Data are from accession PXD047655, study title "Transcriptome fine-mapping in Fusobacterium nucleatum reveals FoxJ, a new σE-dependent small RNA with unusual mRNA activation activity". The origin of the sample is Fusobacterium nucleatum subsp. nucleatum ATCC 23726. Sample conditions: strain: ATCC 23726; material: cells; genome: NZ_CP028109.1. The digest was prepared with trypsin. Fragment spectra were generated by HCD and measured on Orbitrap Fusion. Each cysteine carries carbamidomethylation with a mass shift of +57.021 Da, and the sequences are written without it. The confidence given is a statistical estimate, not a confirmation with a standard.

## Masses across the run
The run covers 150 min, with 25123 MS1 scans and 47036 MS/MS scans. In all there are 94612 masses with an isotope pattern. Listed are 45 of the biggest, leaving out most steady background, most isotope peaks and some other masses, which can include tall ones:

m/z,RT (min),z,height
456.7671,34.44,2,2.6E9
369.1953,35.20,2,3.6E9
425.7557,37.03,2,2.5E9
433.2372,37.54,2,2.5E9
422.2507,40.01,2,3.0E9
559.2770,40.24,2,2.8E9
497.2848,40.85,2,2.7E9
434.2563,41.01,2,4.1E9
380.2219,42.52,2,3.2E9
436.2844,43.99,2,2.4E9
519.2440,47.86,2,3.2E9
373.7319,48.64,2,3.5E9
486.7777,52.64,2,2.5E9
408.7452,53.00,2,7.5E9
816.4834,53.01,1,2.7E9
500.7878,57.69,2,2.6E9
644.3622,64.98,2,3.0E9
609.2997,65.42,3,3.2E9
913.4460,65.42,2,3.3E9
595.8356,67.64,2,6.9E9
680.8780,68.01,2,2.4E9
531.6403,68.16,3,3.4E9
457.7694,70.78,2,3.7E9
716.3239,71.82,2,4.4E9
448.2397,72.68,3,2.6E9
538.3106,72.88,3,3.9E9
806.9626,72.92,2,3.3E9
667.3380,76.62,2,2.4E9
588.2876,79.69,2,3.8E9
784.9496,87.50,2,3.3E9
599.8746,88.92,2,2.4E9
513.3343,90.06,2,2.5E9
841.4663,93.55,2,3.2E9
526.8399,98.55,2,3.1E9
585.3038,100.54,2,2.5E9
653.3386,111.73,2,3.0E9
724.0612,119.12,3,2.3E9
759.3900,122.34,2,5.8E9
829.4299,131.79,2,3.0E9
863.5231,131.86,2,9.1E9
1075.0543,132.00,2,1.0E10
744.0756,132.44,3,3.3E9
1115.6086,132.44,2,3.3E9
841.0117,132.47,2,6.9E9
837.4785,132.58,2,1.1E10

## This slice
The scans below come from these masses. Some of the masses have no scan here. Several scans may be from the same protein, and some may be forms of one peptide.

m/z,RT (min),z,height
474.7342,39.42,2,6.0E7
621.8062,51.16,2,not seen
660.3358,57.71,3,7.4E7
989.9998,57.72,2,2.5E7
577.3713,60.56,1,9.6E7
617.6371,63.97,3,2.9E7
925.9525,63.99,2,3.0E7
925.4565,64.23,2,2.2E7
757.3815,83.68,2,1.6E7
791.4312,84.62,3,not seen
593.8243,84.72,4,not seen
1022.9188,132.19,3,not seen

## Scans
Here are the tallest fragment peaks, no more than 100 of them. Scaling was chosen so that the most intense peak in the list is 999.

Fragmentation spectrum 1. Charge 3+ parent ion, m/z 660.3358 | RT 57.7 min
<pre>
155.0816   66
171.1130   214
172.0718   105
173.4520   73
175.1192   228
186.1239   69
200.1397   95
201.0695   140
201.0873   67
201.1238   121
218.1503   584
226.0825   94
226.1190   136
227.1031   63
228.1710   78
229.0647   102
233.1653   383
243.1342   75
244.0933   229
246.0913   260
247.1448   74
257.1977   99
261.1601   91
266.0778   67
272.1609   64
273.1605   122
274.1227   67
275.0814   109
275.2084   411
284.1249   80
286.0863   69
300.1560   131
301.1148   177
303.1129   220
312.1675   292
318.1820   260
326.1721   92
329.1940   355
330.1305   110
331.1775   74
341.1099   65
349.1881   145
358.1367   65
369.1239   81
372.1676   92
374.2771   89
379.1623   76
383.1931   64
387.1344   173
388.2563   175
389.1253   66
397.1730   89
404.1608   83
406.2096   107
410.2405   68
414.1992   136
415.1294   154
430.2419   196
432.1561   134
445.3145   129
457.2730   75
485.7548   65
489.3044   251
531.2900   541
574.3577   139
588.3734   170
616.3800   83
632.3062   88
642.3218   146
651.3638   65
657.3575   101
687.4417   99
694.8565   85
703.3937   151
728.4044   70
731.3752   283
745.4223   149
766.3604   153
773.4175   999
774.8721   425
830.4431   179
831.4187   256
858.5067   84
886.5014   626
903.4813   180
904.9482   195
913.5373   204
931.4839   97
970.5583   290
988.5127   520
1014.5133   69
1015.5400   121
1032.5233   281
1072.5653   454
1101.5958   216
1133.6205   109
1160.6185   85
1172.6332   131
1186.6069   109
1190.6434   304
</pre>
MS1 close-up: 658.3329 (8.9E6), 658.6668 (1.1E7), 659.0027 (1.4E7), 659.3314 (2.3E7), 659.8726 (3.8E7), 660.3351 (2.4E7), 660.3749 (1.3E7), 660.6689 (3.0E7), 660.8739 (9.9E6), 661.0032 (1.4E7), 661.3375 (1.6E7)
Peak assignments: [(774.8721, "y13 2+"), (275.2084, "y2"), (1032.5233, "y9"), (318.1820, "b3"), (831.4187, "y14 2+"), (171.1130, "b2"), (904.9482, "y15 2+"), (903.4813, "y8"), (766.3604, "y13-NH3 2+"), (703.3937, "y6"), (574.3577, "y5"), (445.3145, "y4"), (257.1977, "y2-H2O"), (374.2771, "y3"), (1160.6185, "y10"), (694.8565, "y12 2+"), (1014.5133, "y9-H2O")]
Proposed sequence: GLFLCNNKEEAEEAVKK
Confidence: near certain, 99%
Protein: D-alanine--D-alanine ligase (ddl, Q8RDQ4)
Further peaks fit a co-eluting peptide: KGYGPEVVTGIAK/2 at m/z 659.87, with b2 186.1239, y2 218.1503, b3 349.1881, y4 388.2563, b4 406.2096, y5 489.3044, y6 588.3734, b6 632.3062, y7 687.4417, b7 731.3752, b8 830.4431, y9 913.5373, y10 970.5583, b10 988.5127, b11 1101.5958, y11 1133.6205, b12 1172.6332, y12 1190.6434

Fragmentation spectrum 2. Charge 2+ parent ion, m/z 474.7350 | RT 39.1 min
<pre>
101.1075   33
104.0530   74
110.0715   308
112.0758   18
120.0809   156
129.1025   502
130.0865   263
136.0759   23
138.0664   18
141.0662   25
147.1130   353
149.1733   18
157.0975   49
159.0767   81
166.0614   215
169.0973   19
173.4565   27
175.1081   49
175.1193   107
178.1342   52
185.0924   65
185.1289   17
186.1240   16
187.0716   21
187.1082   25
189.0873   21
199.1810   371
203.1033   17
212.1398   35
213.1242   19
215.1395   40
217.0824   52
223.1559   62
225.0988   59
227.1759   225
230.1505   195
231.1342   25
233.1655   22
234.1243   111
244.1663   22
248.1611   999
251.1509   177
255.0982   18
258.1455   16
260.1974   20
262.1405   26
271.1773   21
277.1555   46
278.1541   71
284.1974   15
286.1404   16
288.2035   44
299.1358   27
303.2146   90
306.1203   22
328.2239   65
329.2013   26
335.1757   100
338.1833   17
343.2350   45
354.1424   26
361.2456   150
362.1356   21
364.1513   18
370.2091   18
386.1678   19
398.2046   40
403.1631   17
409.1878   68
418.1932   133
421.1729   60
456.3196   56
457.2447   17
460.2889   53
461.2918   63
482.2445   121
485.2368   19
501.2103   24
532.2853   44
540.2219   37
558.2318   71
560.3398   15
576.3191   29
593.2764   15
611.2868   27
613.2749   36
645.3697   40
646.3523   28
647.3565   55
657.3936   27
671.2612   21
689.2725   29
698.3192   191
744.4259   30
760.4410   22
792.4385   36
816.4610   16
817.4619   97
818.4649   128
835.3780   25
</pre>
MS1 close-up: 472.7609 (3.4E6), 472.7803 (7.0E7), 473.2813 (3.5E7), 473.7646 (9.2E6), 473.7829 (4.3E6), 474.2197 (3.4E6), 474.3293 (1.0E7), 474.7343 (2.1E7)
Peak assignments: [(129.1025, "y1-H2O"), (147.1130, "y1"), (110.0715, "immonium H"), (130.0865, "y1-NH3"), (698.3192, "y6"), (251.1509, "b2"), (120.0809, "immonium F"), (418.1932, "y7 2+"), (482.2445, "y4"), (335.1757, "y3"), (104.0530, "immonium M"), (278.1541, "y2"), (409.1878, "y7-H2O 2+"), (223.1559, "a2"), (421.1729, "internal-SEFG"), (101.1075, "immonium K"), (611.2868, "y5"), (354.1424, "internal-HSE"), (835.3780, "y7"), (501.2103, "internal-HSEF"), (364.1513, "internal-SEF"), (338.1833, "b3"), (593.2764, "y5-H2O")]
Proposed sequence: IHSEFGMK
Confidence: near certain, 99%
Protein: D-alanine--D-alanine ligase (ddl, Q8RDQ4)

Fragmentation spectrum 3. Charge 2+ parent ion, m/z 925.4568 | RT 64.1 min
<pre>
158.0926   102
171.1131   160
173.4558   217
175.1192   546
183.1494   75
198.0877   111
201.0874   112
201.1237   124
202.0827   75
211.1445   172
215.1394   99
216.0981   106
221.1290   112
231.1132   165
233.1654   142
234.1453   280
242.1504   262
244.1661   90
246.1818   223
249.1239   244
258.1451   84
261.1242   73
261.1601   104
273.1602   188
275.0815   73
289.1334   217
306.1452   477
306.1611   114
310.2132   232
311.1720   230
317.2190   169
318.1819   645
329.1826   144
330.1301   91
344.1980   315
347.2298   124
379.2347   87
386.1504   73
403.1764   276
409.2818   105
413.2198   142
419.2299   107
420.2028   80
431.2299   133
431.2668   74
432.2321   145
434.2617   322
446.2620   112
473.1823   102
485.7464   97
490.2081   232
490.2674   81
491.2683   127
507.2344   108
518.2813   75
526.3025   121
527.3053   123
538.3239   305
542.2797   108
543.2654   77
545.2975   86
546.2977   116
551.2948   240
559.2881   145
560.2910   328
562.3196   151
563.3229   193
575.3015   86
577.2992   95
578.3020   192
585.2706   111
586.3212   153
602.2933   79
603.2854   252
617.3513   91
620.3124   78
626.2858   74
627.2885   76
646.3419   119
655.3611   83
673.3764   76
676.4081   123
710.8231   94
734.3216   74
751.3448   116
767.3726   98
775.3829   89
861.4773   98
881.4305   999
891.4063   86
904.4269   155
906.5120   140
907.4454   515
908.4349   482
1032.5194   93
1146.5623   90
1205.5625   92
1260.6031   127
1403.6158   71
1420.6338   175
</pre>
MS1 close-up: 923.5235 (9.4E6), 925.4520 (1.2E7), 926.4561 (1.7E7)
Peak assignments: [(318.1819, "b3"), (603.2854, "b10 2+"), (246.1818, "y2"), (317.2190, "y3"), (171.1131, "b2"), (446.2620, "y4"), (1205.5625, "b10"), (431.2668, "b4")]
Proposed sequence: GLFLCNNKEEAQEAVK
Confidence: very likely, 90%
Protein: a variant or close relative of D-alanine--D-alanine ligase (ddl, Q8RDQ4)

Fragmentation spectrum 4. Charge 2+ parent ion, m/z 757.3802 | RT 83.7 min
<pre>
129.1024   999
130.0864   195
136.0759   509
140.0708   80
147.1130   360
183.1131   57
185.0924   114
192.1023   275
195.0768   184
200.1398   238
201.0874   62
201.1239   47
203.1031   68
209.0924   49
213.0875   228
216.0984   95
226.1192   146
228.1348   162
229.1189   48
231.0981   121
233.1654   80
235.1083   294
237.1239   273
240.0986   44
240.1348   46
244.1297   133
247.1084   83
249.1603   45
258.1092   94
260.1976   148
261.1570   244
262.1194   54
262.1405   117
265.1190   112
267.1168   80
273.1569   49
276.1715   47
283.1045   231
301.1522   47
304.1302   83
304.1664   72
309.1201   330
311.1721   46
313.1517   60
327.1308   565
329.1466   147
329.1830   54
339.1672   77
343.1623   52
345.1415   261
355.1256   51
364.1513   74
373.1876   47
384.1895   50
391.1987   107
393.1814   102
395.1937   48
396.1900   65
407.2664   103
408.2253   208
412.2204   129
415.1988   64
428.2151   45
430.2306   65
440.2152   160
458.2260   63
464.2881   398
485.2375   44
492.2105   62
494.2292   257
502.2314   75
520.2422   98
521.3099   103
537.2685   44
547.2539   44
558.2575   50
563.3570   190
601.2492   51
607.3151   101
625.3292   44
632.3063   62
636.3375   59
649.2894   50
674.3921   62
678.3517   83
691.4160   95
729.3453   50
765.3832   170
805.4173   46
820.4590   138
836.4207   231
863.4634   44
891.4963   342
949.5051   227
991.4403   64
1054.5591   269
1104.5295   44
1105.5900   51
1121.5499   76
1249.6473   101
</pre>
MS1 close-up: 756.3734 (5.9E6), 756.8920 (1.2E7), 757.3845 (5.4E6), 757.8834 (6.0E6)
Peak assignments: [(129.1024, "y1-H2O"), (136.0759, "immonium Y"), (147.1130, "y1"), (237.1239, "a2"), (494.2292, "y4"), (836.4207, "b9"), (949.5051, "y9"), (130.0864, "y1-NH3"), (765.3832, "y7"), (244.1297, "y2-H2O"), (262.1405, "y2"), (265.1190, "b2"), (393.1814, "y3"), (1249.6473, "y13"), (607.3151, "y5"), (247.1084, "b2-H2O"), (304.1302, "b3-H2O"), (678.3517, "b7"), (1105.5900, "y11"), (301.1522, "internal-GSGV"), (547.2539, "b6-H2O"), (625.3292, "y13 2+")]
Proposed sequence: YTGSGVLASAITMDK
Confidence: near certain, 99%
Protein: D-alanine--D-alanine ligase (ddl, Q8RDQ4)
Further peaks fit a co-eluting peptide: DFKEENLDIFNK/2 at m/z 756.37, with y2 261.1570, b3 391.1987, y3 408.2253, b4 520.2422, y4 521.3099, y5 636.3375, b5 649.2894, y7 863.4634, b8 991.4403, b9 1104.5295, y9 1121.5499

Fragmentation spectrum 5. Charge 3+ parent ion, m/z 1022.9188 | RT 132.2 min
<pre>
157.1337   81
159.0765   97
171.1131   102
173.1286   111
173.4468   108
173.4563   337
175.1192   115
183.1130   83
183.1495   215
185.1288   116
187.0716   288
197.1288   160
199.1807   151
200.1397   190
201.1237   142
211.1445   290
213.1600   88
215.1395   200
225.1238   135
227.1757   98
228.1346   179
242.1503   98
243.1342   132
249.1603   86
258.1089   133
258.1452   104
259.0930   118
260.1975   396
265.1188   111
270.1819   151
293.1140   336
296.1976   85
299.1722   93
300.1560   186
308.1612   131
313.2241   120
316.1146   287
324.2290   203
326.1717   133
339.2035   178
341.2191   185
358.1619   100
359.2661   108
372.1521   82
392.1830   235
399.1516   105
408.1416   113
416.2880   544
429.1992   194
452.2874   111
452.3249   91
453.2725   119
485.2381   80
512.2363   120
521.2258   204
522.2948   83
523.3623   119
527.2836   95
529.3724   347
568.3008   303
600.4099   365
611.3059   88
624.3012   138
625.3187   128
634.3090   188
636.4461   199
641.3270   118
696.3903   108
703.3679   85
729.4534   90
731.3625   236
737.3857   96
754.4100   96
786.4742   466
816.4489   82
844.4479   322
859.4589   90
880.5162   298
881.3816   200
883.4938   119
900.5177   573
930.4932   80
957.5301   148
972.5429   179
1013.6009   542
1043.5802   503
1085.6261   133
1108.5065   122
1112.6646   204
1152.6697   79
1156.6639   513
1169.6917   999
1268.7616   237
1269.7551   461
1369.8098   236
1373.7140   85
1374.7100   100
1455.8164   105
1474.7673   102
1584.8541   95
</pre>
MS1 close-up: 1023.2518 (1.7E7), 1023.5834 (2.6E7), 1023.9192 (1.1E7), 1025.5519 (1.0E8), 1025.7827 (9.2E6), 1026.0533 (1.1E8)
Peak assignments: [(1169.6917, "y12"), (900.5177, "y9"), (416.2880, "y4"), (1013.6009, "y10"), (1156.6639, "b10"), (1043.5802, "b9"), (786.4742, "y8"), (1269.7551, "b11"), (260.1975, "y2"), (600.4099, "y6"), (529.3724, "y5"), (568.3008, "internal-PIIED"), (880.5162, "b8"), (211.1445, "internal-PI"), (187.0716, "internal-GE"), (316.1146, "internal-GEE"), (1268.7616, "y13"), (731.3625, "internal-PIIEDY"), (1369.8098, "y14"), (392.1830, "internal-DYI"), (183.1495, "internal-PI-CO"), (1112.6646, "y11"), (521.2258, "internal-IEDY"), (324.2290, "internal-PII"), (215.1395, "internal-LT"), (636.4461, "b6"), (429.1992, "internal-IGEE"), (200.1397, "internal-AK"), (300.1560, "internal-IGE"), (341.2191, "internal-ALGV"), (228.1346, "internal-LN"), (197.1288, "b4-NH3 2+"), (199.1807, "internal-II-CO"), (270.1819, "internal-GVL"), (201.1237, "internal-TV"), (225.1238, "internal-IE-H2O"), (258.1089, "internal-GEA"), (243.1342, "internal-IE"), (313.2241, "b3"), (523.3623, "b5"), (453.2725, "internal-PIIE"), (883.4938, "y9-NH3"), (259.0930, "internal-EE"), (185.1288, "b2"), (408.1416, "internal-EDY"), (173.1286, "internal-TV-CO"), (359.2661, "y3"), (1455.8164, "b13"), (258.1452, "internal-TVG"), (171.1131, "internal-IG"), (358.1619, "internal-IED"), (227.1757, "internal-II"), (242.1503, "internal-ALG"), (159.0765, "internal-GE-CO"), (1584.8541, "b14"), (452.3249, "internal-KPII"), (729.4534, "y7"), (213.1600, "internal-VL"), (296.1976, "b3-NH3"), (522.2948, "b9 2+"), (183.1130, "internal-TV-H2O"), (372.1521, "internal-NGEA"), (157.1337, "a2"), (1152.6697, "y12-NH3")]
Proposed sequence: LAKPIIEDYIIGEELTVGVLNGEALGVLK
Confidence: near certain, 99%
Protein: D-alanine--D-alanine ligase (ddl, Q8RDQ4)

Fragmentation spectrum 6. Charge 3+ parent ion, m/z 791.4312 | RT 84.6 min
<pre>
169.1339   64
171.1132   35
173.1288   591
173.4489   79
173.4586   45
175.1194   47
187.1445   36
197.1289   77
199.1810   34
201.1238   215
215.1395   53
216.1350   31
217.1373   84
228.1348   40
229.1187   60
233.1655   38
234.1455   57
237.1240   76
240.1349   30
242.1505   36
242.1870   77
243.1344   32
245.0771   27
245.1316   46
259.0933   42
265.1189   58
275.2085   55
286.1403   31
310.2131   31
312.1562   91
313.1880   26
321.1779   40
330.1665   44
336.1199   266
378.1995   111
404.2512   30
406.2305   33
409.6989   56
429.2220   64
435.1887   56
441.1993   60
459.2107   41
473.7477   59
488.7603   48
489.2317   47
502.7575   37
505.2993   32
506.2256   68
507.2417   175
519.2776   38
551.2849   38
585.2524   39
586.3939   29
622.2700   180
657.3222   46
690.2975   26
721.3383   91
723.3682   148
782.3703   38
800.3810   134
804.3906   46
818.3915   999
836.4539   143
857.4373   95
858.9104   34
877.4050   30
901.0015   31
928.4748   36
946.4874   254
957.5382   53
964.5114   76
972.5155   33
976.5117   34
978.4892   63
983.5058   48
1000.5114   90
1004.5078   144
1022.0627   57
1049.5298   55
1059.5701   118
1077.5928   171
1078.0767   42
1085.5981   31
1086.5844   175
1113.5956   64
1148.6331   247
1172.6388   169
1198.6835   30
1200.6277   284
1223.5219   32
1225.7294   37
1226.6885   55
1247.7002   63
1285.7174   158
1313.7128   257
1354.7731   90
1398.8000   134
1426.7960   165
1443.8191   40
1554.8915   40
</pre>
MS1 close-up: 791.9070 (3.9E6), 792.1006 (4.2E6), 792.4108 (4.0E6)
Peak assignments: [(818.3915, "y8"), (173.1288, "a2"), (1200.6277, "b10"), (1313.7128, "b11"), (946.4874, "y9"), (201.1238, "b2"), (622.2700, "y6"), (507.2417, "y5"), (1086.5844, "y19 2+"), (1172.6388, "a10"), (1426.7960, "b12"), (1285.7174, "a11"), (1004.5078, "b8"), (1398.8000, "a12"), (800.3810, "y8-H2O"), (1059.5701, "y10"), (378.1995, "y4"), (857.4373, "b7"), (721.3383, "y7"), (312.1562, "b3-H2O"), (197.1289, "internal-PV"), (242.1870, "internal-IK"), (169.1339, "internal-PV-CO"), (1113.5956, "b20 2+"), (429.2220, "b7 2+"), (229.1187, "internal-VE"), (441.1993, "b4-H2O"), (473.7477, "y9 2+"), (1022.0627, "y18 2+"), (234.1455, "y2"), (409.6989, "y8 2+"), (215.1395, "internal-EI-CO"), (957.5382, "y17 2+"), (489.2317, "y5-H2O"), (245.1316, "internal-FP"), (330.1665, "b3"), (1078.0767, "y19-NH3 2+"), (259.0933, "internal-EE"), (459.2107, "b4"), (321.1779, "y3"), (1554.8915, "b13"), (585.2524, "internal-PVDEGS"), (551.2849, "b9 2+"), (502.7575, "b8 2+"), (928.4748, "y9-H2O"), (976.5117, "a8"), (243.1344, "internal-EI"), (216.1350, "y2-H2O"), (310.2131, "internal-PVI"), (901.0015, "y16 2+"), (245.0771, "internal-DE")]
Proposed sequence: TVEEIERFPVIIKPVDEGSSK
Confidence: near certain, 99%
Protein: a variant or close relative of D-alanine--D-alanine ligase (ddl, Q8RDQ4)
Further peaks fit a co-eluting peptide: DGYVALQLGFDEKK/2 at m/z 791.91, with y2 275.2085, b3 336.1199, y3 404.2512, b4 435.1887, b5 506.2256, y4 519.2776, y6 723.3682, y7 836.4539, y8 964.5114, y9 1077.5928, y10 1148.6331, y11 1247.7002

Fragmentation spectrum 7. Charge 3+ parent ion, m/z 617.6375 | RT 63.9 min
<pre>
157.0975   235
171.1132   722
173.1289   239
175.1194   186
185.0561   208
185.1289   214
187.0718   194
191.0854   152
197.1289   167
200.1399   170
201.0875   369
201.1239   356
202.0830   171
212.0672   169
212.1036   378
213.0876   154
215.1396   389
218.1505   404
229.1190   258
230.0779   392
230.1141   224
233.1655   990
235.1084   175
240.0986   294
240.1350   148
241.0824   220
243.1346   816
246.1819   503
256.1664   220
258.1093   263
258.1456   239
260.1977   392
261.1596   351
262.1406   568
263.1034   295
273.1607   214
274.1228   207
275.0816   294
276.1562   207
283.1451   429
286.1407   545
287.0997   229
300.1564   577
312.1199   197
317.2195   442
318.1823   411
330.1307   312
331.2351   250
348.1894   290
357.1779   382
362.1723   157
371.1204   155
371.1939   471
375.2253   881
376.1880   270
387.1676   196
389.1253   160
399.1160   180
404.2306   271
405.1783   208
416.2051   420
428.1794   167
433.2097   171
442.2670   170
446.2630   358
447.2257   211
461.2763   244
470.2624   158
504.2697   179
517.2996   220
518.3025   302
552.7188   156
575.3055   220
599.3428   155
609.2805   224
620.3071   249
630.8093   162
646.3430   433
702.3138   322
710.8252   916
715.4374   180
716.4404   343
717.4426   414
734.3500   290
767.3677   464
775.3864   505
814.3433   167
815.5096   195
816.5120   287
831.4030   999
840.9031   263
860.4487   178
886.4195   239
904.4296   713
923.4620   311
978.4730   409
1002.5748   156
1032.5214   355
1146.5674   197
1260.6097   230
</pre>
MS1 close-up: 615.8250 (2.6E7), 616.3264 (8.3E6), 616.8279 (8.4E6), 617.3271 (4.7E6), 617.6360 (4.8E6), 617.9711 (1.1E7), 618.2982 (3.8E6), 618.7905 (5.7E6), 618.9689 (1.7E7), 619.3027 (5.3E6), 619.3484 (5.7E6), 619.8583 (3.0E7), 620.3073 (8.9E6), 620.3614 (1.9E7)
Compared with scan 1, this peptide measures about 128.09 Da lighter. Recurring here: scan 1's b2 and b3. Shifted by that mass: scan 1's y3 to 246.1819 (y2 here), y4 to 317.2195 (y3 here), y5 to 446.2630 (y4 here), y6 to 575.3055 (y5 here), y8 to 775.3864 (y7 here).
Peak assignments: [(710.8252, "y12 2+"), (171.1132, "b2"), (904.4296, "y8"), (300.1564, "internal-EAV"), (775.3864, "y7"), (246.1819, "y2"), (767.3677, "y13 2+"), (317.2195, "y3"), (646.3430, "y6"), (318.1823, "b3"), (446.2630, "y4"), (1032.5214, "y9"), (702.3138, "y12-NH3 2+"), (330.1307, "internal-EEA"), (840.9031, "y14 2+"), (886.4195, "y8-H2O"), (1260.6097, "y11"), (575.3055, "y5"), (1146.5674, "y10"), (312.1199, "internal-EEA-H2O"), (630.8093, "y11 2+"), (389.1253, "internal-CNN")]
Proposed sequence: GLFLCNNKEEAEEAVK
Confidence: near certain, 99%
Protein: D-alanine--D-alanine ligase (ddl, Q8RDQ4)

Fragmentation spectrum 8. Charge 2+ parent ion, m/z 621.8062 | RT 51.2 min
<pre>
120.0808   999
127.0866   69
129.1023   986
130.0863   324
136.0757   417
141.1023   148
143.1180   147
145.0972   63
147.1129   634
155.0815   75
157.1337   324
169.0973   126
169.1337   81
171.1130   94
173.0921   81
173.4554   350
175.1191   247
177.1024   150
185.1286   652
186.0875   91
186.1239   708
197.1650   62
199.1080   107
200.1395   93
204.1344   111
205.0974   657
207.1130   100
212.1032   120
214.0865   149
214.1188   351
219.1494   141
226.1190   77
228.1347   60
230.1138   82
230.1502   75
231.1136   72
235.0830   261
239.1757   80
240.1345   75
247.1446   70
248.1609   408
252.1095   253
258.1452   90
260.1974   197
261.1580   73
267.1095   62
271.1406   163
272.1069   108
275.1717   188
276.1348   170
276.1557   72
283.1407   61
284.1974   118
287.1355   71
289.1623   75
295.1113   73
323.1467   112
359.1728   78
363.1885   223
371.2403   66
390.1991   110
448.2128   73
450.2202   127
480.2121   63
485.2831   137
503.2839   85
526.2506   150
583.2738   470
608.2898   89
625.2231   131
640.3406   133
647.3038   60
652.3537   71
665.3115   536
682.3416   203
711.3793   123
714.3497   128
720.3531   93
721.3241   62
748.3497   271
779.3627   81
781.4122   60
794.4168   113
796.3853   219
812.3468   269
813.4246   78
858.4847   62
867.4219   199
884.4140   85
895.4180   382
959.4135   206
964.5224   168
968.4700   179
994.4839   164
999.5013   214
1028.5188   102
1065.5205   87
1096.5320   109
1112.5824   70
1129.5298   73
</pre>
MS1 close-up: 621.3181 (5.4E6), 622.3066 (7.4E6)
Peak assignments: [(120.0808, "immonium F"), (129.1023, "y1-H2O"), (185.1286, "b2"), (147.1129, "y1"), (665.3115, "y7"), (895.4180, "y9-CH4SO"), (130.0863, "y1-NH3"), (157.1337, "a2"), (748.3497, "y8-CH4SO"), (812.3468, "y8"), (363.1885, "y3"), (959.4135, "y9"), (994.4839, "y10-CH4SO"), (450.2202, "y4"), (284.1974, "b3"), (258.1452, "y2-H2O"), (608.2898, "y6"), (1065.5205, "y11-CH4SO"), (1129.5298, "y11"), (448.2128, "y9-CH4SO 2+"), (276.1557, "y2"), (480.2121, "y9 2+"), (647.3038, "y7-H2O")]
Proposed sequence: IAVFM[+15.9949]GGTSSEK
Confidence: near certain, 99%
Protein: D-alanine--D-alanine ligase (ddl, Q8RDQ4)

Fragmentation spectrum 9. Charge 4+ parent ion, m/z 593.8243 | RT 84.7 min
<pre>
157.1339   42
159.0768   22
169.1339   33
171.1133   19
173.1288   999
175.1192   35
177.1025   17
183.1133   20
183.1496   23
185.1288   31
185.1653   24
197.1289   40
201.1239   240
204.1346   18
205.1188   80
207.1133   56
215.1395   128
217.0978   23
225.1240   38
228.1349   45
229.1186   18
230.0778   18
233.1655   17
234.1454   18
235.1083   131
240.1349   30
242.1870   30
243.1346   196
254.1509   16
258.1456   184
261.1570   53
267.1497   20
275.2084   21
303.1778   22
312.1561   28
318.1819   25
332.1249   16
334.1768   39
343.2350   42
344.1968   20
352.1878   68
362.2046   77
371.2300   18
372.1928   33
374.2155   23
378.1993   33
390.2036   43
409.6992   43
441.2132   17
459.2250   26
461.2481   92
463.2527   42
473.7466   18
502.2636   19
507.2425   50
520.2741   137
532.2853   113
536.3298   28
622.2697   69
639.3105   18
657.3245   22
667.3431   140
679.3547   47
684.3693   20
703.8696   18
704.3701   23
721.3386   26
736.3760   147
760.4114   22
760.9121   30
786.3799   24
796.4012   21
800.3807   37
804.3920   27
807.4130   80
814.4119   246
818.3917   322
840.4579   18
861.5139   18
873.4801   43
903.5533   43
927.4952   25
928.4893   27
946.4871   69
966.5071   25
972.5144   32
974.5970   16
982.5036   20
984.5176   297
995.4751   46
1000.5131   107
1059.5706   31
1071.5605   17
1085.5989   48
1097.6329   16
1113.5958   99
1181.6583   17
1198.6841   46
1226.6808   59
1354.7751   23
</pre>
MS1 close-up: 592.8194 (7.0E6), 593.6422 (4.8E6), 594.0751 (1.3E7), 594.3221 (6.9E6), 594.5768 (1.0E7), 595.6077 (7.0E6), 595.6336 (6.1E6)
Same neutral mass as scan 6, in a different charge state and at about the same time. Recurring here: scan 6's y5, y6, y7, y8, y8 2+, y9, y9 2+ and y10.
Peak assignments: [(173.1288, "a2"), (818.3917, "y8"), (201.1239, "b2"), (1113.5958, "b20 2+"), (946.4871, "y9"), (622.2697, "y6"), (507.2425, "y5"), (409.6992, "y8 2+"), (800.3807, "y8-H2O"), (378.1993, "y4"), (1059.5706, "y10"), (312.1561, "b3-H2O"), (721.3386, "y7"), (344.1968, "internal-FPV"), (183.1133, "b2-H2O"), (234.1454, "y2"), (473.7466, "y9 2+")]
Proposed sequence: TVEEIERFPVIIKPVDEGSSK
Confidence: near certain, 99%
Protein: a variant or close relative of D-alanine--D-alanine ligase (ddl, Q8RDQ4)
Further peaks fit a co-eluting peptide: TVGIFFGTTGGK/2 at m/z 592.82, with y2 204.1346, b3 258.1456, y3 261.1570, y4 362.2046, b4 371.2300, y5 463.2527, y6 520.2741, y7 667.3431, y8 814.4119, y9 927.4952, y10 984.5176

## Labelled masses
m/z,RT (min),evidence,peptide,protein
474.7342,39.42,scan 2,IHSEFGMK,ddl
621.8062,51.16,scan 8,IAVFM[+15.9949]GGTSSEK,ddl
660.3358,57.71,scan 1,GLFLCNNKEEAEEAVKK,ddl
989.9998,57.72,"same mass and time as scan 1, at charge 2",GLFLCNNKEEAEEAVKK,ddl
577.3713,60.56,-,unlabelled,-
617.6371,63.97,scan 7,GLFLCNNKEEAEEAVK,ddl
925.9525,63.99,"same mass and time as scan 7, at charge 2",GLFLCNNKEEAEEAVK,ddl
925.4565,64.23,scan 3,GLFLCNNKEEAQEAVK,a variant or close relative of ddl
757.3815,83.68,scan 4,YTGSGVLASAITMDK,ddl
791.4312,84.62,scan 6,TVEEIERFPVIIKPVDEGSSK,a variant or close relative of ddl
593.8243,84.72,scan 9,TVEEIERFPVIIKPVDEGSSK,a variant or close relative of ddl
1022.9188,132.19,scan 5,LAKPIIEDYIIGEELTVGVLNGEALGVLK,ddl

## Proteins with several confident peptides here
- Scans 1, 2, 3, 4, 5, 6, 7, 8 and 9: 8 peptides of D-alanine--D-alanine ligase (ddl, Q8RDQ4) or of its close relatives.